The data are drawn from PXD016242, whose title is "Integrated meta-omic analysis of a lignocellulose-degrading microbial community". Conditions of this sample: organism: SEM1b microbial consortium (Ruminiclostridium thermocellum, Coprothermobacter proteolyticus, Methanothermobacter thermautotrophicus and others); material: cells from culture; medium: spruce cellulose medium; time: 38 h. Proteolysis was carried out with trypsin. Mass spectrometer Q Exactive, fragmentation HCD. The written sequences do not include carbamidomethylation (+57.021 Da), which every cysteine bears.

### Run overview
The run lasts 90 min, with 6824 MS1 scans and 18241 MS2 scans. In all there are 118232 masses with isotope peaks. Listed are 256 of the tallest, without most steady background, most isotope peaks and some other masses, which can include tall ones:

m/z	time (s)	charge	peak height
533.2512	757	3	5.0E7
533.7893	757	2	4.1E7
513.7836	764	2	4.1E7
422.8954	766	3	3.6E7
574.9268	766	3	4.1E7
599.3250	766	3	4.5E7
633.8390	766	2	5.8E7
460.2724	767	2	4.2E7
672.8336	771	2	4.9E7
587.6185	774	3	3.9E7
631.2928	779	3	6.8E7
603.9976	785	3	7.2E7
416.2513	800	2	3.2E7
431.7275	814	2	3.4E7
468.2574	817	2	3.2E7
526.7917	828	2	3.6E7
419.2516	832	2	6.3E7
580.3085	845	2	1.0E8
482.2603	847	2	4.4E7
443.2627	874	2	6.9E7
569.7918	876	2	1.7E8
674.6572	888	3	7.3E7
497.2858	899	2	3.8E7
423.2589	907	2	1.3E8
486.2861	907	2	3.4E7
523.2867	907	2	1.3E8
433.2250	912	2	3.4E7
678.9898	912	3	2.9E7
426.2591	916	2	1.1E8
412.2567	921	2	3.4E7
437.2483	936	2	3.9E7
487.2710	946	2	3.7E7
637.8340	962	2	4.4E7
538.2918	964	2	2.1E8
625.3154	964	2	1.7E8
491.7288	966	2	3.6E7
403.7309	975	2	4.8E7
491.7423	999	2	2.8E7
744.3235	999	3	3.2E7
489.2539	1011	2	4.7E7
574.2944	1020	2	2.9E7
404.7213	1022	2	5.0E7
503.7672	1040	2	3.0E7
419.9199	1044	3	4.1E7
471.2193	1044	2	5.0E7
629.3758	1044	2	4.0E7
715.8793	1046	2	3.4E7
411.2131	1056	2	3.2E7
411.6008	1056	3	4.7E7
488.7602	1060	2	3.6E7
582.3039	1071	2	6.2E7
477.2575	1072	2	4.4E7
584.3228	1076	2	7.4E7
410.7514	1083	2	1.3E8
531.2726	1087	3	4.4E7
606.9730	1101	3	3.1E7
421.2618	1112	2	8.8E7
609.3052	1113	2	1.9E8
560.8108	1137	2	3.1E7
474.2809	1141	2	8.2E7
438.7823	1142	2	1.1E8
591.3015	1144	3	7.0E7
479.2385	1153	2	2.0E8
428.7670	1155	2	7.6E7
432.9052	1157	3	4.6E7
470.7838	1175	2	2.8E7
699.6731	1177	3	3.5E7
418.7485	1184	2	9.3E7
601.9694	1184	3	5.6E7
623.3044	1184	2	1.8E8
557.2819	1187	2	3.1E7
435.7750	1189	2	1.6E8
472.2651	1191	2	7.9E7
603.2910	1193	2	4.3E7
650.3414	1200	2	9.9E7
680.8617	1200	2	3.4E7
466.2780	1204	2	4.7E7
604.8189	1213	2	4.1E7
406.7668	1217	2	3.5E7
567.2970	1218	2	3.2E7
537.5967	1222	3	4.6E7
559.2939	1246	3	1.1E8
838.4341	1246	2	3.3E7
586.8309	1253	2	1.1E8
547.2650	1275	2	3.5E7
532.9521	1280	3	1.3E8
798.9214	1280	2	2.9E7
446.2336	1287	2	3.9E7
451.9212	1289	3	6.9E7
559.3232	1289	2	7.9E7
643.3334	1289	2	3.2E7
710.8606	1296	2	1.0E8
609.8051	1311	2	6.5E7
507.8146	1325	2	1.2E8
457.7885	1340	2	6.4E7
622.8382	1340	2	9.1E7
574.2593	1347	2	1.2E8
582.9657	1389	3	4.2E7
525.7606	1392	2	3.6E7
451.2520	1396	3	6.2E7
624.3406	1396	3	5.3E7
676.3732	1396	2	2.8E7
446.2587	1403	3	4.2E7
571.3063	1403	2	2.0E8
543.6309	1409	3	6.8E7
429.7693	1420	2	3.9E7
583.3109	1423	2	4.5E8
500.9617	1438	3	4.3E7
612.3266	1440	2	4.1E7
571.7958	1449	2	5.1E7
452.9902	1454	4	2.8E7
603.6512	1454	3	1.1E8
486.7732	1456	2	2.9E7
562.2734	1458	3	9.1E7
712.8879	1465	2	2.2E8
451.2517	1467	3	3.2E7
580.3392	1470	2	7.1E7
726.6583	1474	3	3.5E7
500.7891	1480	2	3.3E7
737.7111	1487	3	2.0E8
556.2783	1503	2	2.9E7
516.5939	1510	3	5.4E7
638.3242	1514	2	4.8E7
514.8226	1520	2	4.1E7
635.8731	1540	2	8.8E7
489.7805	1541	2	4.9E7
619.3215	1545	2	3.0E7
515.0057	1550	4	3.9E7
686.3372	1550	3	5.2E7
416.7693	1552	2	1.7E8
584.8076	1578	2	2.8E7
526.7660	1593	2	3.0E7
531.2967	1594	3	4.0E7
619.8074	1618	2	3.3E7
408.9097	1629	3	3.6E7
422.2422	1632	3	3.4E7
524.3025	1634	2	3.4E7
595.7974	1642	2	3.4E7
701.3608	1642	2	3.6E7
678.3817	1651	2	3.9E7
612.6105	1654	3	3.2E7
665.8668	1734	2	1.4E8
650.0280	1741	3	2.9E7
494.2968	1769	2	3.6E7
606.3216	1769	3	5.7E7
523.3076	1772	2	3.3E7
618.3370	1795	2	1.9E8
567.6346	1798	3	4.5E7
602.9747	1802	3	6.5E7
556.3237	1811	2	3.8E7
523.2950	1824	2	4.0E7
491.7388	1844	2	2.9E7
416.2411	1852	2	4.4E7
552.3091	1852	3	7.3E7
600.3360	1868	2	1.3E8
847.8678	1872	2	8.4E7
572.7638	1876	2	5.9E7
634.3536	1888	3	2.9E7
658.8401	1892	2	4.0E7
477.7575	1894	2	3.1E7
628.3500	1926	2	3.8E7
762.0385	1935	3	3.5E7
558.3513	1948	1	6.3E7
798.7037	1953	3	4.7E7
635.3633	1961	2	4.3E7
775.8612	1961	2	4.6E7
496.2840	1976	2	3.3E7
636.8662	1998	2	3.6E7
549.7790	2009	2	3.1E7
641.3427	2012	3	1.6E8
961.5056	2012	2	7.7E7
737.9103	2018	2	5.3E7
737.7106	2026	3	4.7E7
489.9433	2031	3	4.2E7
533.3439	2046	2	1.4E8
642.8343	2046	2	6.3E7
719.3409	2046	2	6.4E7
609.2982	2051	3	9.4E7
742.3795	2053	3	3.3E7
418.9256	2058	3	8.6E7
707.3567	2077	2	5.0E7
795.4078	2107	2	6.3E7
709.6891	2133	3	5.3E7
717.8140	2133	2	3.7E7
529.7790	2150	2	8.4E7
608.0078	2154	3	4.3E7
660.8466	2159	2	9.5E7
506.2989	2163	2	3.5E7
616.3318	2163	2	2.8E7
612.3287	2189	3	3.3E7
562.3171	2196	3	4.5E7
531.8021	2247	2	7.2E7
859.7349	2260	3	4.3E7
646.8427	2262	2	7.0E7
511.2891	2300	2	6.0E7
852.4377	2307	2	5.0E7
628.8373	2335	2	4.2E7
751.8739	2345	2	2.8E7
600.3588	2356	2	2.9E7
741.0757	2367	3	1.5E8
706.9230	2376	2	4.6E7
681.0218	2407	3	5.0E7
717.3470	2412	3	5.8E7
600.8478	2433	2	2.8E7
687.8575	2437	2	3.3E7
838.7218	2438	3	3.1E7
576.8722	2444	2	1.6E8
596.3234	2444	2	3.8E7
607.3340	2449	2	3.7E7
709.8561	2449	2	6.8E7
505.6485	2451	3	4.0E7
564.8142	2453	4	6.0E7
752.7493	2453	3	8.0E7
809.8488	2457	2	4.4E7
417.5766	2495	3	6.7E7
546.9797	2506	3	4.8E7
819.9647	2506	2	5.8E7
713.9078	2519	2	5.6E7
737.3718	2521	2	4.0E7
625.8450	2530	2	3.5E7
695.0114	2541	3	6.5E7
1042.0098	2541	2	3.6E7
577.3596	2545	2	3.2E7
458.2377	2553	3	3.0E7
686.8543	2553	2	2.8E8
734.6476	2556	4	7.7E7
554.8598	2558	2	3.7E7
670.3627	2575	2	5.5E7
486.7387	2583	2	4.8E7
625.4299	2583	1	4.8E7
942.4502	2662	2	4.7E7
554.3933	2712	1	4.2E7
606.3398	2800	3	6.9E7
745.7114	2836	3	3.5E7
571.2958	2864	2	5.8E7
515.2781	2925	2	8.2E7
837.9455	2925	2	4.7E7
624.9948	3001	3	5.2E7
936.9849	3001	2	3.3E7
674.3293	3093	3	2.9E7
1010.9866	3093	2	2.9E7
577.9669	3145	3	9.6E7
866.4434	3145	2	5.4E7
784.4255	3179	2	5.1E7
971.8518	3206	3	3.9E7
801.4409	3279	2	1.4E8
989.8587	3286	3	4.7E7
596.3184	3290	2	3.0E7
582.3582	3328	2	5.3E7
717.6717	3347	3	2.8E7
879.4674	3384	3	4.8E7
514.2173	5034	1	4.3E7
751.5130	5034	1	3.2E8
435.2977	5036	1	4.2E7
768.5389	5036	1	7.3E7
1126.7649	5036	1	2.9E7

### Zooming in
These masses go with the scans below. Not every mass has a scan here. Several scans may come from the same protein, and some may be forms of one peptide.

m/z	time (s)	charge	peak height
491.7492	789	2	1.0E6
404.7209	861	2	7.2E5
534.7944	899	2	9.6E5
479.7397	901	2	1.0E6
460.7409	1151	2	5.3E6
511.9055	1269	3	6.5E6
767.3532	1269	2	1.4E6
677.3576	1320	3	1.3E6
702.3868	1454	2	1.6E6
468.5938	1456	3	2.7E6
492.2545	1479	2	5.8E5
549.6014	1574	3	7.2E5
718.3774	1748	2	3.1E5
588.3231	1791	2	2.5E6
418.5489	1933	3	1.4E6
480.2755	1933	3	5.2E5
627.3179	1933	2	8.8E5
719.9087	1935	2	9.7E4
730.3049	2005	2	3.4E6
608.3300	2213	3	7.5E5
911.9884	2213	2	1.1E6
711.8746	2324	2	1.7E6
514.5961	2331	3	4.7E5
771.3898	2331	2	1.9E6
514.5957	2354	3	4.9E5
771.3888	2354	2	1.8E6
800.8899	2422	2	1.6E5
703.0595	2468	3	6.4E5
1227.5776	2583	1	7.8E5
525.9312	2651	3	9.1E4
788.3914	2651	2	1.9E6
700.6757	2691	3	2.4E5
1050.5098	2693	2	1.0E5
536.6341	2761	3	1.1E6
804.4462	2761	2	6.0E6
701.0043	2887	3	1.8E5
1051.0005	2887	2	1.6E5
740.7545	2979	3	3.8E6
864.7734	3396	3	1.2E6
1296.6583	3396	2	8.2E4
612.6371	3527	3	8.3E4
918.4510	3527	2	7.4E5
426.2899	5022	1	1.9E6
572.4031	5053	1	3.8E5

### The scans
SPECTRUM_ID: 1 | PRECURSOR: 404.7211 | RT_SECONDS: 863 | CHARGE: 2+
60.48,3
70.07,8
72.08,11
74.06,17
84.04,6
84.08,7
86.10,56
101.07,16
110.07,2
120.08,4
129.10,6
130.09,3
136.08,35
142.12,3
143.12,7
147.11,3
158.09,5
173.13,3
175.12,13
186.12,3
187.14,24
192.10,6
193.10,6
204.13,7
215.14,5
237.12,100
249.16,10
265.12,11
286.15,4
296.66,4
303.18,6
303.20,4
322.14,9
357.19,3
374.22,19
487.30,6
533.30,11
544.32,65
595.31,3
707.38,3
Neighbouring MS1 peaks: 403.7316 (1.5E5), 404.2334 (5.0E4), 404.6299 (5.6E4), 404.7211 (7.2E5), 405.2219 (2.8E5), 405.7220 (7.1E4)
What each peak is: 175.12 y(1) | 303.18 y(3) | 374.22 y(4) | 487.30 y(5) | 544.32 y(6) | 707.38 y(7) | 265.12 b(2) | 322.14 b(3) | 158.09 y(1)-NH3 | 286.15 y(3)-NH3 | 357.19 y(4)-NH3 | 74.06 a(1) | 237.12 a(2) | 86.10 imm L/I | 136.08 imm Y
Best hit: TYGIAGAR
Certainty: confident

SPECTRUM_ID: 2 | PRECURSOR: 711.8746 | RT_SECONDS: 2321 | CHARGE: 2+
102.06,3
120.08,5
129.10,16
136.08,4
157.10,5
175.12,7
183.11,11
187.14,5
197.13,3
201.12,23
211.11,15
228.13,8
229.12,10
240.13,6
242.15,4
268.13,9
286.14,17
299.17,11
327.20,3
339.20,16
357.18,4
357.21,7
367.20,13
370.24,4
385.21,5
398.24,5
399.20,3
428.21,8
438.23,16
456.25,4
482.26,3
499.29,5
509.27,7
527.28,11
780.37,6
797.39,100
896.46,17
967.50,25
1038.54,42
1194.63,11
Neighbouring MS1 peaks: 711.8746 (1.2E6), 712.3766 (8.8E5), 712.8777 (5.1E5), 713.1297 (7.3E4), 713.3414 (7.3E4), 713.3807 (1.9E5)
What each peak is: 175.12 y(1) | 797.39 y(7) | 399.20 y(7) 2+ | 896.46 y(8) | 967.50 y(9) | 1038.54 y(10) | 1194.63 y(12) | 229.12 b(2) | 286.14 b(3) | 385.21 b(4) | 456.25 b(5) | 527.28 b(6) | 780.37 y(7)-NH3 | 211.11 b(2)-H2O | 268.13 b(3)-H2O | 367.20 b(4)-H2O | 438.23 b(5)-H2O | 509.27 b(6)-H2O | 102.06 a(1) | 201.12 a(2) | 357.21 a(4) | 499.29 a(6) | 129.10 int. VG-CO | 157.10 int. VG | 197.13 int. VP | 228.13 int. GVA | 242.15 int. VAA | 299.17 int. GVAA | 327.20 int. VGVA | 339.20 int. AAVP | 120.08 imm F
Best hit: EVGVAAVPGSSFFR
Certainty: confident

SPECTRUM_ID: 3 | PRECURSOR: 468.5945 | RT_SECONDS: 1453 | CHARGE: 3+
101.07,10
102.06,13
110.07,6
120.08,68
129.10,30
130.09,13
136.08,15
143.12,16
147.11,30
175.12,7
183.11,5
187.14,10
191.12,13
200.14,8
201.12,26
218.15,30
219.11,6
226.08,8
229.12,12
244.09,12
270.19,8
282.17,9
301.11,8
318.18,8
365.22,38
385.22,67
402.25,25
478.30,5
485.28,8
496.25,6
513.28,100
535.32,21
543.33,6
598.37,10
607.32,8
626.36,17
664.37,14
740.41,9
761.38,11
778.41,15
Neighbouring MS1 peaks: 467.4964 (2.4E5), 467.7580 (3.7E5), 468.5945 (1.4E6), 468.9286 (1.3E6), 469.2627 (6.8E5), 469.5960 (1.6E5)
What each peak is: 147.11 y(1) | 218.15 y(2) | 365.22 y(3) | 183.11 y(3) 2+ | 478.30 y(4) | 535.32 y(5) | 664.37 y(6) | 778.41 y(7) | 270.19 b(2) | 385.22 b(3) | 513.28 b(4) | 626.36 b(5) | 740.41 b(6) | 129.10 y(1)-H2O | 130.09 y(1)-NH3 | 200.14 y(2)-H2O | 201.12 y(2)-NH3 | 761.38 y(7)-NH3 | 496.25 b(4)-NH3 | 485.28 a(4) | 598.37 a(5) | 191.12 int. FA-CO | 219.11 int. FA | 229.12 int. ID | 244.09 int. DQ | 301.11 int. NEG | 318.18 int. GIF | 101.07 imm Q | 102.06 imm E | 120.08 imm F
Best hit: RIDQLNEGIFAK
Certainty: confident

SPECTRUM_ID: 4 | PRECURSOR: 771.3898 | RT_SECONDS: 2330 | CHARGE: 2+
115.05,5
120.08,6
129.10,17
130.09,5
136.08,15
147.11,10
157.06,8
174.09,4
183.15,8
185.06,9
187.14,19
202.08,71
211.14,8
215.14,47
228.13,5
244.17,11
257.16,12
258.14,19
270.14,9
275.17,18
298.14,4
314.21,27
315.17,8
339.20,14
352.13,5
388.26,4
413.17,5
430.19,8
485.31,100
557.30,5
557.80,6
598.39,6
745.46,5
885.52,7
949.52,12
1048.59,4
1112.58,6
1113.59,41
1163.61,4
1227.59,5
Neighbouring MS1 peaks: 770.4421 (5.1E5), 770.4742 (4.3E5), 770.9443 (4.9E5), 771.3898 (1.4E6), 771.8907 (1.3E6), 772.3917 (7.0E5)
What each peak is: 147.11 y(1) | 275.17 y(2) | 388.26 y(3) | 485.31 y(4) | 598.39 y(5) | 745.46 y(6) | 949.52 y(8) | 1112.58 y(9) | 202.08 b(2) | 315.17 b(3) | 430.19 b(4) | 129.10 y(1)-H2O | 130.09 y(1)-NH3 | 257.16 y(2)-H2O | 258.14 y(2)-NH3 | 885.52 y(8)-CH4SO | 1048.59 y(9)-CH4SO | 1163.61 y(10)-CH4SO | 185.06 b(2)-NH3 | 298.14 b(3)-NH3 | 413.17 b(4)-NH3 | 174.09 a(2) | 183.15 int. IP-CO | 211.14 int. IP | 228.13 int. NL | 339.20 int. PIQ | 352.13 int. GM[Oxidation]F | 120.08 imm F | 136.08 imm Y
Best hit: SNLDYGM[Oxidation]FIPIQK
Certainty: confident

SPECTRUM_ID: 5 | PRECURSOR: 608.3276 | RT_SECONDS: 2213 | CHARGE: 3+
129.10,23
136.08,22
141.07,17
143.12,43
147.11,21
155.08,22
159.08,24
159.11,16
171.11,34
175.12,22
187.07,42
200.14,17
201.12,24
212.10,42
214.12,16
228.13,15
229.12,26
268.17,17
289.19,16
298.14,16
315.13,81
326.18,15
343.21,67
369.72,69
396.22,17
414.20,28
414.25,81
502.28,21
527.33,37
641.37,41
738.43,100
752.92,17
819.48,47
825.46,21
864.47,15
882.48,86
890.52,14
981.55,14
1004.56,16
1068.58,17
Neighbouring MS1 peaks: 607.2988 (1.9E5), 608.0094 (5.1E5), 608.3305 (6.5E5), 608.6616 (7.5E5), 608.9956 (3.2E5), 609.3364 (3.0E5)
What each peak is: 175.12 y(1) | 343.21 y(3) | 414.25 y(4) | 527.33 y(5) | 641.37 y(6) | 738.43 y(7) | 369.72 y(7) 2+ | 825.46 y(8) | 882.48 y(9) | 981.55 y(10) | 1068.58 y(11) | 187.07 b(2) | 315.13 b(3) | 414.20 b(4) | 326.18 y(3)-NH3 | 864.47 y(9)-H2O | 159.08 a(2) | 200.14 int. QV-CO | 201.12 int. LS | 212.10 int. PN | 228.13 int. QV | 229.12 int. ID | 396.22 int. PNIA
Best hit: GEQVIDLSVGSPNIAPAR
Certainty: confident

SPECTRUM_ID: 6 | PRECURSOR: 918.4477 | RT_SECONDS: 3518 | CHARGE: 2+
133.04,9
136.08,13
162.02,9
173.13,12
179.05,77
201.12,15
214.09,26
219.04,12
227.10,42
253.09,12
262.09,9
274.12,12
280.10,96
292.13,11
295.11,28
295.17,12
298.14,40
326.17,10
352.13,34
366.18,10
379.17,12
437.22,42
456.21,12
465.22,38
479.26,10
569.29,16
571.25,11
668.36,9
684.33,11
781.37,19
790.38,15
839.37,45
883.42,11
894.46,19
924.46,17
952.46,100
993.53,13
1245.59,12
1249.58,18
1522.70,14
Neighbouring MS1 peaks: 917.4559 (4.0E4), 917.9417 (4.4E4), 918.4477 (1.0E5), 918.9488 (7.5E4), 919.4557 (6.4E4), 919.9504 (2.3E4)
What each peak is: 179.05 y(1) | 280.10 y(2) | 379.17 y(3) | 295.11 b(2) | 352.13 b(3) | 465.22 b(4) | 790.38 b(7) | 1245.59 b(11) | 262.09 y(2)-H2O | 437.22 a(4) | 326.17 int. PID | 456.21 int. PETQ | 569.29 int. PETQI | 668.36 int. PETQIV | 133.04 imm C(cam)
Best hit: FM[Oxidation]GIPIDPETQIVVTC
Certainty: fairly confident

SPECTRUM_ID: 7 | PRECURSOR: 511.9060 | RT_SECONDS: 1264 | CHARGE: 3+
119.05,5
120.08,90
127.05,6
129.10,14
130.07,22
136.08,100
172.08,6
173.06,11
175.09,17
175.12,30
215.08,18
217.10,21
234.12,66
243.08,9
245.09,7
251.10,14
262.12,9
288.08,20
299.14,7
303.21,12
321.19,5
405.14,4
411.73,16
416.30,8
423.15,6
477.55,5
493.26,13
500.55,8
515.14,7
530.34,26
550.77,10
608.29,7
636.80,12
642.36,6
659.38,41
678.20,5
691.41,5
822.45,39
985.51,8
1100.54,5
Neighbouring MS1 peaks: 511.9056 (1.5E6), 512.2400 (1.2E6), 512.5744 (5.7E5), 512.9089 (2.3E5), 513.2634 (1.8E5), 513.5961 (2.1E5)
What each peak is: 175.12 y(1) | 303.21 y(2) | 416.30 y(3) | 530.34 y(4) | 659.38 y(5) | 822.45 y(6) | 411.73 y(6) 2+ | 985.51 y(7) | 493.26 y(7) 2+ | 1100.54 y(8) | 550.77 y(8) 2+ | 608.29 y(9) 2+ | 636.80 y(10) 2+ | 262.12 b(2) | 642.36 y(5)-NH3 | 321.19 y(5)-H2O 2+ | 245.09 b(2)-NH3 | 234.12 a(2) | 173.06 int. GD | 288.08 int. GDD | 120.08 imm F | 136.08 imm Y
Best hit: NFGDDYYENLKR
Certainty: confident

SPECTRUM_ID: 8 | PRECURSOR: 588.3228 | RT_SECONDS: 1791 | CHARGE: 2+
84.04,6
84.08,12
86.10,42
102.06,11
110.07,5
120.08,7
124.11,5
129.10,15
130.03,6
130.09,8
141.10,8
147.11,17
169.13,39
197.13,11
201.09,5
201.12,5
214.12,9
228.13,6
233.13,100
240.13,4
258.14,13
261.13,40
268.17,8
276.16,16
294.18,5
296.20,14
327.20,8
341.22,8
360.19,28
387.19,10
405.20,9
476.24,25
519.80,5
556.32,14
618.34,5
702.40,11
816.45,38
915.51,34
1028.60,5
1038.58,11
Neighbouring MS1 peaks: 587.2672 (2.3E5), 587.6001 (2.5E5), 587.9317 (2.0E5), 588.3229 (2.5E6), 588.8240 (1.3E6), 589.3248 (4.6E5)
What each peak is: 147.11 y(1) | 276.16 y(2) | 405.20 y(3) | 476.24 y(4) | 702.40 y(6) | 816.45 y(7) | 915.51 y(8) | 1028.60 y(9) | 261.13 b(2) | 360.19 b(3) | 129.10 y(1)-H2O | 130.09 y(1)-NH3 | 258.14 y(2)-H2O | 387.19 y(3)-H2O | 197.13 b(2)-CH4SO | 296.20 b(3)-CH4SO | 233.13 a(2) | 556.32 parent-CH4SO 2+ | 201.09 int. AE | 214.12 int. VN | 228.13 int. NL | 327.20 int. LVN | 341.22 int. NLL | 84.04 imm E-H2O | 84.08 imm K-NH3 | 86.10 imm L/I | 102.06 imm E
Best hit: M[Oxidation]LVNLLAEEK
Certainty: confident

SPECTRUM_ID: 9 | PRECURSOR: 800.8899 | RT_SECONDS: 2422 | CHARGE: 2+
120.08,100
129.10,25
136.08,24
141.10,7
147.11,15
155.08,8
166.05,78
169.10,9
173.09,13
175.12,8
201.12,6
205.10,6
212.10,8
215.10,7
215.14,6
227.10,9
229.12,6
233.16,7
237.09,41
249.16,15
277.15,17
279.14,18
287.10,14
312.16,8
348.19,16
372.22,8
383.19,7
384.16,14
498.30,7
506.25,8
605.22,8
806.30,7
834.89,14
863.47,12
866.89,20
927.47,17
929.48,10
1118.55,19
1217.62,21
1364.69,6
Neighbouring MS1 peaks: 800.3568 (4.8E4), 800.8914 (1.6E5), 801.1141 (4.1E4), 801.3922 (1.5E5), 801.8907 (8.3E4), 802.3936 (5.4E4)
What each peak is: 166.05 y(1) | 237.09 y(2) | 384.16 y(3) | 1118.55 b(11) | 1217.62 b(12) | 1364.69 b(13) | 173.09 y(2)-CH4SO | 169.10 b(2)-NH3 | 215.14 int. LT | 120.08 imm F
Best hit: KGLTLCDATSAVFAM[Oxidation]
Certainty: leaning

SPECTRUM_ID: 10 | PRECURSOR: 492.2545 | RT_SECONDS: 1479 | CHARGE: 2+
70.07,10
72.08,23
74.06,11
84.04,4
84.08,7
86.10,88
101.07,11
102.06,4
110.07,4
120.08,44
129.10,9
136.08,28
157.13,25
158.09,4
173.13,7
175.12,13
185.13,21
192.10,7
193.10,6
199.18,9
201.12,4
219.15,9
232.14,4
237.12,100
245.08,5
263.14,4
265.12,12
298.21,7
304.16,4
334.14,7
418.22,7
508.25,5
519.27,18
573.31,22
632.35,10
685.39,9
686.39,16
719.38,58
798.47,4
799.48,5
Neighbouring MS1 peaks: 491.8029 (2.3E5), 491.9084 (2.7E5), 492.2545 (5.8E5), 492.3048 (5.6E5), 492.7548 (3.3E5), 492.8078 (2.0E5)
What each peak is: 175.12 y(1) | 418.22 y(3) | 519.27 y(4) | 632.35 y(5) | 719.38 y(6) | 265.12 b(2) | 158.09 y(1)-NH3 | 334.14 b(3)-H2O | 74.06 a(1) | 237.12 a(2) | 173.13 int. SI-CO | 201.12 int. SI | 86.10 imm L/I | 136.08 imm Y
Best hit: TYSITGWR
Certainty: confident
Probable co-eluting peptide: ALIIGAGGVGR (2+), giving 185.13 b(2) | 232.14 y(2) | 298.21 b(3) | 573.31 y(7) | 686.39 y(8) | 799.48 y(9)

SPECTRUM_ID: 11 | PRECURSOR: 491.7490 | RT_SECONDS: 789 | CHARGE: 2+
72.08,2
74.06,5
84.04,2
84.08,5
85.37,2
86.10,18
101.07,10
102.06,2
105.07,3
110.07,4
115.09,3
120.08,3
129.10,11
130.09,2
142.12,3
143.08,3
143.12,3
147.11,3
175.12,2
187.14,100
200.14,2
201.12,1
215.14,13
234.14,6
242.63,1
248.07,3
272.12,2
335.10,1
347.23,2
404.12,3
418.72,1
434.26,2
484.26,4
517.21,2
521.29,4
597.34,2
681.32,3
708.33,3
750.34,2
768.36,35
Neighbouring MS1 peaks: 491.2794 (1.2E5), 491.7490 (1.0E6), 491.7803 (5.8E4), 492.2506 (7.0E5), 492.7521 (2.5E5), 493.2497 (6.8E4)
What each peak is: 147.11 y(1) | 234.14 y(2) | 347.23 y(3) | 434.26 y(4) | 521.29 y(5) | 681.32 y(6) | 768.36 y(7) | 215.14 b(2) | 129.10 y(1)-H2O | 130.09 y(1)-NH3 | 750.34 y(7)-H2O | 74.06 a(1) | 187.14 a(2) | 201.12 int. IS | 248.07 int. SC | 335.10 int. SCS | 84.08 imm K-NH3 | 86.10 imm L/I
Best hit: TISCSSLSK
Certainty: confident

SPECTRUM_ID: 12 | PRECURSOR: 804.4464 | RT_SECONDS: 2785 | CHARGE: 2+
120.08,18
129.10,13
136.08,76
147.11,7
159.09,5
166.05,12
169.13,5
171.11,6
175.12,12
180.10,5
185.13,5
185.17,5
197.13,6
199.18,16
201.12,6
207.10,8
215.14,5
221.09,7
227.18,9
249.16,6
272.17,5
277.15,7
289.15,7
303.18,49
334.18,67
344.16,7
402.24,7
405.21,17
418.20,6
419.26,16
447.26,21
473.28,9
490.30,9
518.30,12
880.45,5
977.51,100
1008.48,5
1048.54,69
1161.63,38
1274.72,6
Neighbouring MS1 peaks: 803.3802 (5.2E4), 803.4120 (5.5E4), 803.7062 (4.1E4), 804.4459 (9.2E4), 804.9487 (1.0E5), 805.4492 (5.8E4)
What each peak is: 175.12 y(1) | 303.18 y(3) | 418.20 y(4) | 880.45 y(8) | 977.51 y(9) | 1048.54 y(10) | 1161.63 y(11) | 1274.72 y(12) | 171.11 b(2) | 334.18 b(3) | 447.26 b(4) | 419.26 a(4) | 185.13 int. IA | 199.18 int. LI-CO | 221.09 int. GY | 227.18 int. LI | 249.16 int. YL-CO | 277.15 int. YL | 136.08 imm Y
Best hit: LGYLIAPSYIVDGAR
Certainty: confident

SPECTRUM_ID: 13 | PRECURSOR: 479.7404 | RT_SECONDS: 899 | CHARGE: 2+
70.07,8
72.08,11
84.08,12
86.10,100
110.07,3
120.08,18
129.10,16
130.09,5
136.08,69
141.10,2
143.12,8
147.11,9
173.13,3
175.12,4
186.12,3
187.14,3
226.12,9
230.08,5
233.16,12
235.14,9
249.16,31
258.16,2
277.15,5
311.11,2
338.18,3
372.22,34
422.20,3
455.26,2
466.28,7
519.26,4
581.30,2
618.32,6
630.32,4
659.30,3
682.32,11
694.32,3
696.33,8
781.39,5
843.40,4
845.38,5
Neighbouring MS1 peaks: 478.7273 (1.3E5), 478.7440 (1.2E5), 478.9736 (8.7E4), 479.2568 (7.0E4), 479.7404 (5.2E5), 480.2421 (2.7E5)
What each peak is: 147.11 y(1) | 372.22 y(3) | 519.26 y(4) | 682.32 y(5) | 845.38 y(6) | 277.15 b(2) | 129.10 y(1)-H2O | 130.09 y(1)-NH3 | 455.26 y(4)-CH4SO | 618.32 y(5)-CH4SO | 781.39 y(6)-CH4SO | 422.20 b(3)-H2O | 249.16 a(2) | 226.12 int. PQ | 311.11 int. YM[Oxidation] | 70.07 imm P | 84.08 imm K-NH3 | 86.10 imm L/I | 136.08 imm Y
Best hit: LYYM[Oxidation]PQK
Certainty: confident

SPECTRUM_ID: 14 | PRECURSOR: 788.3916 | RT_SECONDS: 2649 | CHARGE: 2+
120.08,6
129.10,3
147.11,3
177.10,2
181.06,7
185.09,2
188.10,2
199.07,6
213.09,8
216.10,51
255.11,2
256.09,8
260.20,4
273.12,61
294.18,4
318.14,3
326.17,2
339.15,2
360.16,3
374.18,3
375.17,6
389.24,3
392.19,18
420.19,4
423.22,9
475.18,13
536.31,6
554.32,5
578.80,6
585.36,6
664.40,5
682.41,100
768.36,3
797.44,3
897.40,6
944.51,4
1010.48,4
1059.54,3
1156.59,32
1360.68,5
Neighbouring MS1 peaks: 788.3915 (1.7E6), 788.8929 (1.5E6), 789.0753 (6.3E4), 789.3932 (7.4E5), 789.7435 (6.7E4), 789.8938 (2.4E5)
What each peak is: 147.11 y(1) | 260.20 y(2) | 389.24 y(3) | 585.36 y(5) | 682.41 y(6) | 797.44 y(7) | 944.51 y(8) | 1059.54 y(9) | 1156.59 y(10) | 578.80 y(10) 2+ | 1360.68 y(12) | 216.10 b(2) | 273.12 b(3) | 420.19 b(4) | 129.10 y(1)-H2O | 664.40 y(6)-H2O | 199.07 b(2)-NH3 | 255.11 b(3)-H2O | 256.09 b(3)-NH3 | 188.10 a(2) | 392.19 a(4) | 185.09 int. PD-CO | 213.09 int. PD | 294.18 int. PPV | 326.17 int. PVE | 360.16 int. FPD | 423.22 int. PPVE | 475.18 int. PDFD | 536.31 int. PPVEL | 120.08 imm F
Best hit: SQGFPDFDPPVELK
Certainty: confident

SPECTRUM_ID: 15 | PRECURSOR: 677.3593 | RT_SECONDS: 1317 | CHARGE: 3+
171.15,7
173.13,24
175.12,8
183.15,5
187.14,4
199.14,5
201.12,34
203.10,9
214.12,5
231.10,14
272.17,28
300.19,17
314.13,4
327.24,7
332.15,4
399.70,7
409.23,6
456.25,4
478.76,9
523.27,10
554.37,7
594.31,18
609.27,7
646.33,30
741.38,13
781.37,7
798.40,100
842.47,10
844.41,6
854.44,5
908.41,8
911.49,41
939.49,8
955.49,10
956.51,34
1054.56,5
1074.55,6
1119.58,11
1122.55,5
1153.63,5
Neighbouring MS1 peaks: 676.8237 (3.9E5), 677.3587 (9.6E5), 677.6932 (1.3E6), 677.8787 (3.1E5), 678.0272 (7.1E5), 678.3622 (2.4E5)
What each peak is: 175.12 y(1) | 272.17 y(2) | 409.23 y(3) | 523.27 y(4) | 594.31 y(5) | 741.38 y(6) | 798.40 y(7) | 399.70 y(7) 2+ | 911.49 y(8) | 456.25 y(8) 2+ | 1074.55 y(9) | 327.24 b(3) | 554.37 b(5) | 842.47 b(8) | 956.51 b(9) | 478.76 b(9) 2+ | 1119.58 b(10) | 781.37 y(7)-NH3 | 939.49 b(9)-NH3 | 171.15 int. VV-CO | 173.13 int. LS-CO | 199.14 int. VV | 201.12 int. LS | 214.12 int. VN
Best hit: KVVNLSSNNYLGFANHPR
Certainty: leaning

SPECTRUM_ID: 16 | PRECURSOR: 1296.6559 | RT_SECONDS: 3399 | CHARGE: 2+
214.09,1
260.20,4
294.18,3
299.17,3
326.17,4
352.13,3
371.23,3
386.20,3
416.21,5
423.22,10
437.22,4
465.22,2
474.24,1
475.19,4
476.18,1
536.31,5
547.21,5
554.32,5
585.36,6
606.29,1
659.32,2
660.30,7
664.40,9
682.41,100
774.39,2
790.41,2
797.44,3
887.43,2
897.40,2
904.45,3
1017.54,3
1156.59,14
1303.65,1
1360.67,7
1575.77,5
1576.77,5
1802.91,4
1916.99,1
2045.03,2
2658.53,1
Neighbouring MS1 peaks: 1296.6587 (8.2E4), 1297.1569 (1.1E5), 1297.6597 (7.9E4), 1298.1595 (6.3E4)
Compared with scan 14, the neutral mass is about 1016.53 Da heavier. The peaks in common include that scan's y(2), y(5), y(6), y(7), y(10) and y(12).
What each peak is: 260.20 y(2) | 585.36 y(5) | 682.41 y(6) | 797.44 y(7) | 1156.59 y(10) | 1303.65 y(11) | 1360.67 y(12) | 1575.77 y(14) | 1802.91 y(16) | 299.17 b(3) | 386.20 b(4) | 606.29 b(6) | 790.41 b(8) | 904.45 b(9) | 1017.54 b(10) | 371.23 y(3)-H2O | 664.40 y(6)-H2O | 659.32 b(7)-H2O | 660.30 b(7)-NH3 | 887.43 b(9)-NH3 | 294.18 int. PPV | 326.17 int. PVE | 423.22 int. PPVE | 475.19 int. PDFD | 536.31 int. PPVEL | 1576.77 y(14) isotope
Best hit: IANSYGAINLSQGFPDFDPPVELK
Certainty: confident

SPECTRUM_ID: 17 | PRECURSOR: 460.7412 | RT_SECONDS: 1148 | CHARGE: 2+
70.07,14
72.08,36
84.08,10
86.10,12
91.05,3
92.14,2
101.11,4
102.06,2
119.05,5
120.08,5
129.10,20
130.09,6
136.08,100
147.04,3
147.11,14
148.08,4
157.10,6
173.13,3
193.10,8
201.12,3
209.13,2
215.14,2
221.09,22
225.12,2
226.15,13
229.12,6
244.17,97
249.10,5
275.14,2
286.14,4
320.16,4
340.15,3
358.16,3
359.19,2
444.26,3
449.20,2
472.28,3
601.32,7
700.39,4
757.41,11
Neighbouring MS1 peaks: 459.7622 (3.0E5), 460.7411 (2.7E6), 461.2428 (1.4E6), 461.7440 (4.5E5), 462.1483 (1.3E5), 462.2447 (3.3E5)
What each peak is: none made
Best hit: unidentified

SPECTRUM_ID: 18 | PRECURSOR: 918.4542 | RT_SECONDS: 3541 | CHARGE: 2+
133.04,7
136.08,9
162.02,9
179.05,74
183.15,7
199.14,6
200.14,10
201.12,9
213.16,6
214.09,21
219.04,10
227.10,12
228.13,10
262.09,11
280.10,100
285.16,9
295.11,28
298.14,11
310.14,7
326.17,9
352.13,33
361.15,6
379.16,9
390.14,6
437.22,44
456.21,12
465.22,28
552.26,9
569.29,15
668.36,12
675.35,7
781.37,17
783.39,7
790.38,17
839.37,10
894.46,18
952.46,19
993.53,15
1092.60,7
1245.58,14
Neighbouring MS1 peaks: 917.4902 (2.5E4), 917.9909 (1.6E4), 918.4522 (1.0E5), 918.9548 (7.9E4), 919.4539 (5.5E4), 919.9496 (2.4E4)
Same precursor as scan 6 and at about the same time. Shared peaks include that scan's b(2), b(3), b(4), b(7), b(11), y(1), y(2) and y(3).
What each peak is: 179.05 y(1) | 280.10 y(2) | 379.16 y(3) | 295.11 b(2) | 352.13 b(3) | 465.22 b(4) | 675.35 b(6) | 790.38 b(7) | 1245.58 b(11) | 262.09 y(2)-H2O | 361.15 y(3)-H2O | 437.22 a(4) | 199.14 int. VV | 201.12 int. VT | 213.16 int. IV | 227.10 int. PE | 326.17 int. PID | 456.21 int. PETQ | 552.26 int. PIDPE | 569.29 int. PETQI | 668.36 int. PETQIV | 133.04 imm C(cam)
Best hit: FM[Oxidation]GIPIDPETQIVVTC
Certainty: confident

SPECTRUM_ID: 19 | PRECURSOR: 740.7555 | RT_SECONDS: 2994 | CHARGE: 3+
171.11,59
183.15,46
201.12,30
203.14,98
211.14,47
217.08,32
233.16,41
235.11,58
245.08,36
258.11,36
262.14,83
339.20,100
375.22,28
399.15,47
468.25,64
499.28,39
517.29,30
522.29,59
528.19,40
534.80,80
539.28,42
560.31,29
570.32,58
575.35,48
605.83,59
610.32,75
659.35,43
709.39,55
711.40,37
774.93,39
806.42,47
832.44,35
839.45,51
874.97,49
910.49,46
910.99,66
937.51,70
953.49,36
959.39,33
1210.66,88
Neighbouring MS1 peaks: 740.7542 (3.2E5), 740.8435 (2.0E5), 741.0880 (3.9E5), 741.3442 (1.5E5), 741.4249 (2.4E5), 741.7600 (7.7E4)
What each peak is: 203.14 y(2) | 499.28 b(9) 2+ | 534.80 b(10) 2+ | 570.32 b(11) 2+ | 1210.66 b(12) | 605.83 b(12) 2+ | 774.93 b(15) 2+ | 839.45 b(16) 2+ | 874.97 b(17) 2+ | 910.49 b(18) 2+ | 211.14 b(2)-NH3 | 339.20 int. PLQ | 468.25 int. PLQE | 539.28 int. PLQEA | 610.32 int. PLQEAA | 910.99 b(18) 2+ isotope
Best hit: KVHDFLTVGAAAPLQEAAVVAL
Certainty: fairly confident

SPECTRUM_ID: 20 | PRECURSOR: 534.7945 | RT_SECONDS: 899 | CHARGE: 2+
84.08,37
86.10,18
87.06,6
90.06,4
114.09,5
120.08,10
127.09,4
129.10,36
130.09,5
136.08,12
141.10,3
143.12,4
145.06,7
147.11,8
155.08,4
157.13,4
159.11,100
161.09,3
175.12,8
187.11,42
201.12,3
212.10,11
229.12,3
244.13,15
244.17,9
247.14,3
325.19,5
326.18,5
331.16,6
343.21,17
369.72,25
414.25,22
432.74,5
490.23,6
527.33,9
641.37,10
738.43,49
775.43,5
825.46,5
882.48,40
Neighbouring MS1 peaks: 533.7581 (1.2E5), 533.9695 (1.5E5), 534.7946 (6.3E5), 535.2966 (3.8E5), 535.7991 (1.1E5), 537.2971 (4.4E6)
Compared with scan 5, this peptide measures about 754.39 Da lighter. Shared peaks include that scan's y(3), y(4), y(5), y(6), y(7), y(7) 2+, y(8) and y(9).
What each peak is: 175.12 y(1) | 343.21 y(3) | 414.25 y(4) | 527.33 y(5) | 641.37 y(6) | 738.43 y(7) | 369.72 y(7) 2+ | 825.46 y(8) | 882.48 y(9) | 187.11 b(2) | 244.13 b(3) | 331.16 b(4) | 326.18 y(3)-NH3 | 432.74 y(9)-H2O 2+ | 159.11 a(2) | 145.06 int. GS | 212.10 int. PN | 325.19 int. PNI | 86.10 imm L/I | 87.06 imm N
Best hit: SVGSPNIAPAR
Certainty: confident

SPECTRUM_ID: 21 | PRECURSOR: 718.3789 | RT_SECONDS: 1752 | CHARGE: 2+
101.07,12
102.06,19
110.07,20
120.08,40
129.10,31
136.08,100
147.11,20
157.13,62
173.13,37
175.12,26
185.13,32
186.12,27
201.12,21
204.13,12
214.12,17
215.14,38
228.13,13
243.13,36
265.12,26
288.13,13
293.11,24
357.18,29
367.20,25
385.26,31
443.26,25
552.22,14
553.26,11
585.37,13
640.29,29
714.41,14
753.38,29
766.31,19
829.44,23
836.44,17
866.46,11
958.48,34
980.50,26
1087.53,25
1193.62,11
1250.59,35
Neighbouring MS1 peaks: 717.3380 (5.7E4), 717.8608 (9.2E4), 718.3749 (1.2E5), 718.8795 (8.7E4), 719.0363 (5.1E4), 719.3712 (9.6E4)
What each peak is: 147.11 y(1) | 204.13 y(2) | 367.20 y(3) | 553.26 y(5) | 640.29 y(6) | 753.38 y(7) | 866.46 y(8) | 980.50 y(9) | 1193.62 y(11) | 243.13 b(2) | 357.18 b(3) | 129.10 y(1)-H2O | 186.12 y(2)-H2O | 215.14 a(2) | 102.06 imm E | 136.08 imm Y
Best hit: LENVNIISADYGK
Certainty: confident

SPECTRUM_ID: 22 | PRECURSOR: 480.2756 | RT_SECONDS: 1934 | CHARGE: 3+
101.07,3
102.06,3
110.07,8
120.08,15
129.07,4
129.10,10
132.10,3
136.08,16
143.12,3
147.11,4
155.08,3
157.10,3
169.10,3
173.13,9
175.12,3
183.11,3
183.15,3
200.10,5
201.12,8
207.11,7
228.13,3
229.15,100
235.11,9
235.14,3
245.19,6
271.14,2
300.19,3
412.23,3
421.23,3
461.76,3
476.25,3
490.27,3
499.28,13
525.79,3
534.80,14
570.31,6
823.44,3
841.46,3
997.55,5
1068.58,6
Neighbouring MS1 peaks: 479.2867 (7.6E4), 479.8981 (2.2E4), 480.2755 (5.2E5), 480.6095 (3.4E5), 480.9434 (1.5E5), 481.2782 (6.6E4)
Compared with scan 19, the neutral mass is about 781.44 Da lighter. Shared peaks include scan 19's b(9) 2+, b(10) 2+ and b(11) 2+.
What each peak is: 132.10 y(1) | 229.15 y(2) | 300.19 y(3) | 841.46 b(7) | 421.23 b(7) 2+ | 997.55 b(9) | 499.28 b(9) 2+ | 1068.58 b(10) | 534.80 b(10) 2+ | 570.31 b(11) 2+ | 823.44 b(7)-H2O | 412.23 b(7)-H2O 2+ | 461.76 b(8)-H2O 2+ | 490.27 b(9)-H2O 2+ | 525.79 b(10)-H2O 2+ | 101.07 int. GA-CO | 129.07 int. GA | 129.10 int. VG-CO | 157.10 int. VG | 169.10 int. AP | 173.13 int. TV-CO | 183.11 int. TV-H2O | 200.10 int. GAA | 201.12 int. TV | 228.13 int. VGA | 271.14 int. GAAA | 110.07 imm H | 120.08 imm F
Best hit: KVHDFLTVGAAAPL
Certainty: fairly confident

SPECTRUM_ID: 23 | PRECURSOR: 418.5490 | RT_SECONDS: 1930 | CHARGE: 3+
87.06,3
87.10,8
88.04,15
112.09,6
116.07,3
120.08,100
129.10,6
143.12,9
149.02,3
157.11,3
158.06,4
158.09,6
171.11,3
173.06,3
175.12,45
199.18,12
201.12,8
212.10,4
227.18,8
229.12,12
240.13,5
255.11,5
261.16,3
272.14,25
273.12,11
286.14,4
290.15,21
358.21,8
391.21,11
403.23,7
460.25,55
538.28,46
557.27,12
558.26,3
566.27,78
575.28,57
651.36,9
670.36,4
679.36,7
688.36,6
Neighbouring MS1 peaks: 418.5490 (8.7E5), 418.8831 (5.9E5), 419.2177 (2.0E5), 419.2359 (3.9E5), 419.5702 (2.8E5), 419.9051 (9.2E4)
What each peak is: 175.12 y(1) | 290.15 y(2) | 403.23 y(3) | 460.25 y(4) | 575.28 y(5) | 688.36 y(6) | 272.14 b(2) | 566.27 b(4) | 679.36 b(5) | 157.11 y(1)-H2O | 158.09 y(1)-NH3 | 273.12 y(2)-NH3 | 557.27 y(5)-H2O | 558.26 y(5)-NH3 | 670.36 y(6)-H2O | 255.11 b(2)-NH3 | 391.21 a(3) | 538.28 a(4) | 651.36 a(5) | 143.12 int. GL-CO | 171.11 int. GL | 173.06 int. DG | 201.12 int. LD-CO | 229.12 int. LD | 286.14 int. LDG | 88.04 imm D | 112.09 imm R-NH3 | 120.08 imm F
Best hit: RDFFLDGLDR
Certainty: confident

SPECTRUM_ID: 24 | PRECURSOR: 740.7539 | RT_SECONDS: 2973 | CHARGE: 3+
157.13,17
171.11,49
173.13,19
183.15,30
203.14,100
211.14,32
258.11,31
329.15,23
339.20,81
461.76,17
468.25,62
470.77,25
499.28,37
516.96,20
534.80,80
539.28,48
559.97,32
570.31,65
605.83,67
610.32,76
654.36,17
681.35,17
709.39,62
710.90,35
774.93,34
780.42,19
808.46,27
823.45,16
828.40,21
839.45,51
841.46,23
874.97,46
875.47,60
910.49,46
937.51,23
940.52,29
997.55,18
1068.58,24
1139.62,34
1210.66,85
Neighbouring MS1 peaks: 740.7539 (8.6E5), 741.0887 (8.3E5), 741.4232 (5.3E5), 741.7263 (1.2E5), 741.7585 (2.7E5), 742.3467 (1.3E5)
The same precursor as scan 19 and at about the same time. Recurring here: that scan's b(11) 2+, b(12), b(12) 2+, b(15) 2+, b(16) 2+, b(17) 2+, b(18) 2+ and y(2).
What each peak is: 203.14 y(2) | 841.46 b(7) | 940.52 b(8) | 470.77 b(8) 2+ | 997.55 b(9) | 499.28 b(9) 2+ | 1068.58 b(10) | 534.80 b(10) 2+ | 1139.62 b(11) | 570.31 b(11) 2+ | 1210.66 b(12) | 605.83 b(12) 2+ | 654.36 b(13) 2+ | 710.90 b(14) 2+ | 774.93 b(15) 2+ | 839.45 b(16) 2+ | 874.97 b(17) 2+ | 910.49 b(18) 2+ | 211.14 b(2)-NH3 | 823.45 b(7)-H2O | 461.76 b(8)-H2O 2+ | 171.11 int. AV | 258.11 int. QE | 329.15 int. QEA | 339.20 int. PLQ | 468.25 int. PLQE | 539.28 int. PLQEA | 610.32 int. PLQEAA | 875.47 b(17) 2+ isotope
Best hit: KVHDFLTVGAAAPLQEAAVVAL
Certainty: confident

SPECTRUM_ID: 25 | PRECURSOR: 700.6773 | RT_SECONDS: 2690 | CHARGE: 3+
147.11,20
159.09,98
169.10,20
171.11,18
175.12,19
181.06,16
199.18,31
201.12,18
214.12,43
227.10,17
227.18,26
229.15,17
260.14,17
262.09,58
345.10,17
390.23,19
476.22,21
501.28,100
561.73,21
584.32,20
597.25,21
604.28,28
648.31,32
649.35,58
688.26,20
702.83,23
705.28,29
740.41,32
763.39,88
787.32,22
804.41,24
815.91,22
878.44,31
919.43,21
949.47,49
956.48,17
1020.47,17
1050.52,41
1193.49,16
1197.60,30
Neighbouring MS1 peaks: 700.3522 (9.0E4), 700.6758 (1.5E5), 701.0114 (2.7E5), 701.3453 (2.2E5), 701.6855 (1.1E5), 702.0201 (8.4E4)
What each peak is: 147.11 y(1) | 390.23 y(4) | 649.35 y(7) | 763.39 y(8) | 949.47 y(9) | 1050.52 y(10) | 1197.60 y(11) | 214.12 b(2) | 476.22 b(4) | 705.28 b(6) | 229.15 y(2)-NH3 | 688.26 b(6)-NH3 | 787.32 b(7)-NH3 | 345.10 int. DND | 159.09 imm W
Best hit: VNFDNDVVFTWNGTTSGVK
Certainty: confident

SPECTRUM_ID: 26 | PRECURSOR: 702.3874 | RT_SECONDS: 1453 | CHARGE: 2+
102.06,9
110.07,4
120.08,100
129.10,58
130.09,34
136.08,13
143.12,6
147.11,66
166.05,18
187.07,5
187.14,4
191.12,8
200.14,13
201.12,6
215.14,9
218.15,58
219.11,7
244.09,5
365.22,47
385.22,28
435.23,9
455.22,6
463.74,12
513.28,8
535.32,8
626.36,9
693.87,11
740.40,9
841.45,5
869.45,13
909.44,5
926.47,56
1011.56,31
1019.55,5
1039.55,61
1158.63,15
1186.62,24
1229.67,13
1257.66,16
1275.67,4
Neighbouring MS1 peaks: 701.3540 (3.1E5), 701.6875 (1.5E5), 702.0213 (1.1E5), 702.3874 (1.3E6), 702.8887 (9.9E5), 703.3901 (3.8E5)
The same neutral mass as scan 3, in a different charge state and at about the same time. Shared peaks include that scan's b(3), b(4), b(5), b(6), y(1), y(2), y(3) and y(5).
What each peak is: 147.11 y(1) | 218.15 y(2) | 365.22 y(3) | 535.32 y(5) | 1019.55 y(9) | 385.22 b(3) | 513.28 b(4) | 626.36 b(5) | 740.40 b(6) | 869.45 b(7) | 435.23 b(7) 2+ | 926.47 b(8) | 463.74 b(8) 2+ | 1039.55 b(9) | 1186.62 b(10) | 1257.66 b(11) | 129.10 y(1)-H2O | 130.09 y(1)-NH3 | 200.14 y(2)-H2O | 201.12 y(2)-NH3 | 909.44 b(8)-NH3 | 455.22 b(8)-NH3 2+ | 841.45 a(7) | 1011.56 a(9) | 1158.63 a(10) | 1229.67 a(11) | 693.87 parent-NH3 2+ | 187.07 int. EG | 191.12 int. FA-CO | 219.11 int. FA | 244.09 int. DQ | 102.06 imm E | 120.08 imm F
Best hit: RIDQLNEGIFAK
Certainty: confident

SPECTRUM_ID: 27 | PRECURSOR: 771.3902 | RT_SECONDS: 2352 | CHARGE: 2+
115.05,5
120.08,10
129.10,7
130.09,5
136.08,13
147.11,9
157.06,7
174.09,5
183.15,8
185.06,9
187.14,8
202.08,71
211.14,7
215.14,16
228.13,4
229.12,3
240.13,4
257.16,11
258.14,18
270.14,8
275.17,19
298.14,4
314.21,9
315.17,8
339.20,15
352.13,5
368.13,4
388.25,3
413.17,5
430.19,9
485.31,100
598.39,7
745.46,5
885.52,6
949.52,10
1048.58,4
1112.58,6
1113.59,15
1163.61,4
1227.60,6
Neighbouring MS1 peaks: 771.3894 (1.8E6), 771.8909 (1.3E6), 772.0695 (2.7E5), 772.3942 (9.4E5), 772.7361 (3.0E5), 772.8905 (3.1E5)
Same precursor as scan 4 and at about the same time. The peaks in common include that scan's y(1), y(2), y(3), y(4), y(5), y(6), y(8) and y(9).
What each peak is: 147.11 y(1) | 275.17 y(2) | 388.25 y(3) | 485.31 y(4) | 598.39 y(5) | 745.46 y(6) | 949.52 y(8) | 1112.58 y(9) | 1227.60 y(10) | 202.08 b(2) | 315.17 b(3) | 430.19 b(4) | 129.10 y(1)-H2O | 130.09 y(1)-NH3 | 257.16 y(2)-H2O | 258.14 y(2)-NH3 | 885.52 y(8)-CH4SO | 1048.58 y(9)-CH4SO | 1163.61 y(10)-CH4SO | 185.06 b(2)-NH3 | 298.14 b(3)-NH3 | 413.17 b(4)-NH3 | 174.09 a(2) | 183.15 int. IP-CO | 211.14 int. IP | 228.13 int. NL | 229.12 int. LD | 339.20 int. PIQ | 352.13 int. GM[Oxidation]F | 368.13 int. YGM[Oxidation] | 120.08 imm F | 136.08 imm Y
Best hit: SNLDYGM[Oxidation]FIPIQK
Certainty: confident

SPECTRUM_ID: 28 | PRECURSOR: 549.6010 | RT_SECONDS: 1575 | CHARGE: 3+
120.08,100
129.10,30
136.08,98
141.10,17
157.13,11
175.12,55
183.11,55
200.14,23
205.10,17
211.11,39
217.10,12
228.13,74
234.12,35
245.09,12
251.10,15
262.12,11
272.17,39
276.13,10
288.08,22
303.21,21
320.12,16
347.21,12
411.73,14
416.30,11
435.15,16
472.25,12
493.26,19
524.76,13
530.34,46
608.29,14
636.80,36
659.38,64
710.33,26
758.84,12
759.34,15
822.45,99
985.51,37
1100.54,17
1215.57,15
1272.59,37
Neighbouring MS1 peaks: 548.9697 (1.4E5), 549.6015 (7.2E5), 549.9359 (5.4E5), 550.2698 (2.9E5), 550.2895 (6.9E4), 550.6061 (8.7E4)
Compared with scan 7, this peptide measures about 113.09 Da heavier. Shared peaks include scan 7's y(5), y(6), y(6) 2+, y(7), y(7) 2+, y(8), y(9) 2+ and y(10) 2+.
What each peak is: 175.12 y(1) | 303.21 y(2) | 416.30 y(3) | 530.34 y(4) | 659.38 y(5) | 822.45 y(6) | 411.73 y(6) 2+ | 985.51 y(7) | 493.26 y(7) 2+ | 1100.54 y(8) | 1215.57 y(9) | 608.29 y(9) 2+ | 1272.59 y(10) | 636.80 y(10) 2+ | 710.33 y(11) 2+ | 228.13 b(2) | 758.84 y(12)-NH3 2+ | 211.11 b(2)-NH3 | 200.14 a(2) | 347.21 a(3) | 205.10 int. FG | 234.12 int. NF-CO | 262.12 int. NF | 288.08 int. GDD | 320.12 int. FGD | 435.15 int. FGDD | 120.08 imm F | 136.08 imm Y | 759.34 y(12)-NH3 2+ isotope
Best hit: LNFGDDYYENLKR
Certainty: confident

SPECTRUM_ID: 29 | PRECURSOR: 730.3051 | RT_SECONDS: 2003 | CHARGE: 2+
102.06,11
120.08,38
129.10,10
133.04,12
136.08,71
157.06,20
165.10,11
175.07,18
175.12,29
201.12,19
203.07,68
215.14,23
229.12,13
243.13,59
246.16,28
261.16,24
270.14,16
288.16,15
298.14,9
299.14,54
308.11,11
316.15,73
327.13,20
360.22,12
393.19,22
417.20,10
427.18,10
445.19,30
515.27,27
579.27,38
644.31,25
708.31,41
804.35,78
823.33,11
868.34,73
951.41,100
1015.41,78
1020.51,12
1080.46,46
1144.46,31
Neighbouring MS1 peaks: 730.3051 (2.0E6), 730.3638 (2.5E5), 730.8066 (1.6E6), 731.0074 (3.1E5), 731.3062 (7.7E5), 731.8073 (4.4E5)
What each peak is: 175.12 y(1) | 246.16 y(2) | 393.19 y(3) | 579.27 y(4) | 708.31 y(5) | 868.34 y(6) | 1015.41 y(7) | 1144.46 y(8) | 203.07 b(2) | 316.15 b(3) | 445.19 b(4) | 515.27 y(4)-CH4SO | 644.31 y(5)-CH4SO | 804.35 y(6)-CH4SO | 951.41 y(7)-CH4SO | 1080.46 y(8)-CH4SO | 298.14 b(3)-H2O | 427.18 b(4)-H2O | 175.07 a(2) | 288.16 a(3) | 417.20 a(4) | 201.12 int. DL-CO | 215.14 int. LE-CO | 229.12 int. DL | 243.13 int. LE | 308.11 int. FC | 102.06 imm E | 120.08 imm F | 133.04 imm C(cam)
Best hit: SDLEFCEWM[Oxidation]AR
Certainty: confident

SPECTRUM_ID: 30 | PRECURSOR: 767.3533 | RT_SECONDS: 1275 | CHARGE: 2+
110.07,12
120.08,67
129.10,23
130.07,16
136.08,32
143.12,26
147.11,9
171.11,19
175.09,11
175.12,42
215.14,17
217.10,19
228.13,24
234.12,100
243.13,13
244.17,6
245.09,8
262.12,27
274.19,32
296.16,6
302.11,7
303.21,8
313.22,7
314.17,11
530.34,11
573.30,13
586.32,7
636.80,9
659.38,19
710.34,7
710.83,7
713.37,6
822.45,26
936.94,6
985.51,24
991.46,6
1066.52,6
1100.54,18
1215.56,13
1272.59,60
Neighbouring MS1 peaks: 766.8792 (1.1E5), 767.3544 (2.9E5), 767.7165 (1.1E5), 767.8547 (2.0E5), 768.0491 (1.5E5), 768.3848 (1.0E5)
Same neutral mass as scan 7, at another charge and at about the same time. Shared peaks include that scan's y(1), y(2), y(4), y(5), y(6), y(7), y(8) and y(10) 2+.
What each peak is: 175.12 y(1) | 303.21 y(2) | 530.34 y(4) | 659.38 y(5) | 822.45 y(6) | 985.51 y(7) | 1100.54 y(8) | 1215.56 y(9) | 1272.59 y(10) | 636.80 y(10) 2+ | 710.34 y(11) 2+ | 262.12 b(2) | 245.09 b(2)-NH3 | 302.11 b(3)-NH3 | 234.12 a(2) | 228.13 int. NL | 120.08 imm F | 136.08 imm Y
Best hit: NFGDDYYENLKR
Certainty: confident

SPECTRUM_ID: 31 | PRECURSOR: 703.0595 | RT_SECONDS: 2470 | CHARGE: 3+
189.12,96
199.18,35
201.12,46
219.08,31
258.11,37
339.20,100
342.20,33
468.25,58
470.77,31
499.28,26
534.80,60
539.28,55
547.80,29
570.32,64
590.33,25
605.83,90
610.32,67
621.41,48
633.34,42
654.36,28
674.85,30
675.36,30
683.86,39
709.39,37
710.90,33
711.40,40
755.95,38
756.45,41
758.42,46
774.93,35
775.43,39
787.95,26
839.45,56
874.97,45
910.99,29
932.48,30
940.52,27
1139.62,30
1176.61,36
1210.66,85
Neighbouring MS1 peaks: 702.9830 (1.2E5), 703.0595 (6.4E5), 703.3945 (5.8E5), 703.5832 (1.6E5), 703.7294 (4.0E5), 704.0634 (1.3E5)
Against scan 24, this peptide measures about 113.08 Da lighter. Recurring here: scan 24's b(11) 2+, b(12), b(12) 2+, b(13) 2+, b(14) 2+, b(15) 2+, b(16) 2+ and b(17) 2+.
What each peak is: 189.12 y(2) | 940.52 b(8) | 470.77 b(8) 2+ | 499.28 b(9) 2+ | 534.80 b(10) 2+ | 1139.62 b(11) | 570.32 b(11) 2+ | 1210.66 b(12) | 605.83 b(12) 2+ | 654.36 b(13) 2+ | 710.90 b(14) 2+ | 774.93 b(15) 2+ | 839.45 b(16) 2+ | 874.97 b(17) 2+ | 339.20 int. PLQ | 468.25 int. PLQE | 539.28 int. PLQEA | 610.32 int. PLQEAA | 711.40 b(14) 2+ isotope | 775.43 b(15) 2+ isotope
Best hit: KVHDFLTVGAAAPLQEAAVVA
Certainty: confident

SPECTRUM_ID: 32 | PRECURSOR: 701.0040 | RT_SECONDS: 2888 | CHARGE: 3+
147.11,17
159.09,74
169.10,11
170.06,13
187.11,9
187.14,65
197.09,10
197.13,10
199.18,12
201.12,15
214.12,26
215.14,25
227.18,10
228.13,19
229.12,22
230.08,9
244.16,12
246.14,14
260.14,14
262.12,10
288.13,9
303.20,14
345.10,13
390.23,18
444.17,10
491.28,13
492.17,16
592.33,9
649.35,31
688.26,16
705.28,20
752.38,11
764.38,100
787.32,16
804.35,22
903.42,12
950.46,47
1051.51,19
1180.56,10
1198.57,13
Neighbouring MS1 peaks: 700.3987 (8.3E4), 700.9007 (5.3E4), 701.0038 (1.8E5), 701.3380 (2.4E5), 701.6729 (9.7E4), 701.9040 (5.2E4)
Against scan 25, the neutral mass is about 0.98 Da heavier. Shared peaks include scan 25's b(2), b(6), y(1), y(4) and y(7). Moved by the same mass: that scan's y(8) to 764.38, y(9) to 950.46, y(10) to 1051.51, y(11) to 1198.57.
What each peak is: 147.11 y(1) | 303.20 y(3) | 390.23 y(4) | 491.28 y(5) | 246.14 y(5) 2+ | 592.33 y(6) | 649.35 y(7) | 764.38 y(8) | 950.46 y(9) | 1051.51 y(10) | 1198.57 y(11) | 214.12 b(2) | 705.28 b(6) | 804.35 b(7) | 903.42 b(8) | 187.11 y(4)-NH3 2+ | 1180.56 y(11)-H2O | 197.09 b(2)-NH3 | 688.26 b(6)-NH3 | 787.32 b(7)-NH3 | 230.08 int. DN | 260.14 int. TW-CO | 262.12 int. NF | 288.13 int. TW | 345.10 int. DND | 444.17 int. DNDV | 492.17 int. FDND | 159.09 imm W
Best hit: VNFDNDVVFTWN[Deamidated]GTTSGVK
Certainty: confident

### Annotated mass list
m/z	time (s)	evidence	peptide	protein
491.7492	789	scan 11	TISCSSLSK	Aminotransferase (A3DJ63)
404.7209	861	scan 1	TYGIAGAR	dapL2
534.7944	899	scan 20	SVGSPNIAPAR	dapL2
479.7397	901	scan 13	LYYM[Oxidation]PQK	dapL2
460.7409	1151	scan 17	unknown	-
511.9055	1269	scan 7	NFGDDYYENLKR	Aminotransferase (A3DJ63)
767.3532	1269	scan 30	NFGDDYYENLKR	Aminotransferase (A3DJ63)
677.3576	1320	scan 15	KVVNLSSNNYLGFANHPR (uncertain)	-
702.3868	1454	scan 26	RIDQLNEGIFAK	dapL2
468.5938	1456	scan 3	RIDQLNEGIFAK	dapL2
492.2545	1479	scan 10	TYSITGWR	Aminotransferase (A3DJ63)
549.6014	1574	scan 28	LNFGDDYYENLKR	Aminotransferase (A3DJ63)
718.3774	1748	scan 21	LENVNIISADYGK	phosphoserine transaminase (A3DC54)
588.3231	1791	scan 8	M[Oxidation]LVNLLAEEK	phosphoserine transaminase (A3DC54)
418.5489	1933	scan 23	RDFFLDGLDR	Aminotransferase (A3DJ63)
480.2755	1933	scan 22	KVHDFLTVGAAAPL	Aminotransferase (A3DJ63)
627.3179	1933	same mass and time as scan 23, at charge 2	RDFFLDGLDR	Aminotransferase (A3DJ63)
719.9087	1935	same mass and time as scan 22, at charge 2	KVHDFLTVGAAAPL	Aminotransferase (A3DJ63)
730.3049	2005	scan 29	SDLEFCEWM[Oxidation]AR	Aminotransferase (A3DJ63)
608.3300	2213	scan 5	GEQVIDLSVGSPNIAPAR	dapL2
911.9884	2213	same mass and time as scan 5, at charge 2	GEQVIDLSVGSPNIAPAR	dapL2
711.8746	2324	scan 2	EVGVAAVPGSSFFR	Aminotransferase (A3DJ63)
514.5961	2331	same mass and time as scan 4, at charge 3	SNLDYGM[Oxidation]FIPIQK	dapL2
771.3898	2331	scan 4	SNLDYGM[Oxidation]FIPIQK	dapL2
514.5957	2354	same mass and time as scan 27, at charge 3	SNLDYGM[Oxidation]FIPIQK	dapL2
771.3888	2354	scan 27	SNLDYGM[Oxidation]FIPIQK	dapL2
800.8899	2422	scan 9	KGLTLCDATSAVFAM[Oxidation] (uncertain)	phosphoserine transaminase (A3DC54), if the peptide is right
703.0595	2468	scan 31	KVHDFLTVGAAAPLQEAAVVA	Aminotransferase (A3DJ63)
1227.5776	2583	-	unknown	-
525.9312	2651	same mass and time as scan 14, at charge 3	SQGFPDFDPPVELK	Aminotransferase (A3DJ63)
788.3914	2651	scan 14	SQGFPDFDPPVELK	Aminotransferase (A3DJ63)
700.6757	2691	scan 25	VNFDNDVVFTWNGTTSGVK	phosphoserine transaminase (A3DC54)
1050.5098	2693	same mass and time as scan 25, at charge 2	VNFDNDVVFTWNGTTSGVK	phosphoserine transaminase (A3DC54)
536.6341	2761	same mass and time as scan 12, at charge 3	LGYLIAPSYIVDGAR	Aminotransferase (A3DJ63)
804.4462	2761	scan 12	LGYLIAPSYIVDGAR	Aminotransferase (A3DJ63)
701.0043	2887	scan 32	VNFDNDVVFTWN[Deamidated]GTTSGVK	phosphoserine transaminase (A3DC54)
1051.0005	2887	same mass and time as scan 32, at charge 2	VNFDNDVVFTWN[Deamidated]GTTSGVK	phosphoserine transaminase (A3DC54)
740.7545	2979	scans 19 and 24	KVHDFLTVGAAAPLQEAAVVAL	Aminotransferase (A3DJ63)
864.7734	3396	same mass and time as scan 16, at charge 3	IANSYGAINLSQGFPDFDPPVELK	Aminotransferase (A3DJ63)
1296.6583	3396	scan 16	IANSYGAINLSQGFPDFDPPVELK	Aminotransferase (A3DJ63)
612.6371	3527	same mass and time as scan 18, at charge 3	FM[Oxidation]GIPIDPETQIVVTC	Aminotransferase (A3DJ63)
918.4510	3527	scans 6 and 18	FM[Oxidation]GIPIDPETQIVVTC	Aminotransferase (A3DJ63)
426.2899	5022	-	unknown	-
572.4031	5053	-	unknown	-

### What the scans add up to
- Scans 1, 3, 4, 5, 13, 20, 26 and 27: 6 peptides of Aminotransferase (dapL2, L7VT25, Thermoclostridium stercorarium). These scans cover residues 6-17, 29-46, 139-145, 238-245 and 264-276 of its 388 residues.
- Scans 2, 6, 7, 10, 11, 12, 14, 16, 18, 19, 22, 23, 24, 28, 29, 30 and 31: 14 peptides of Aminotransferase (Cthe_2793, A3DJ63, Acetivibrio thermocellus). These scans cover residues 22-45, 79-94, 224-289, 295-304 and 329-353 of its 390 residues.
- Scans 8, 21, 25 and 32: 3 peptides of phosphoserine transaminase (Cthe_0295, A3DC54, Acetivibrio thermocellus). These scans cover residues 111-123, 130-148 and 318-327 of its 372 residues. Scan 9 may belong here too.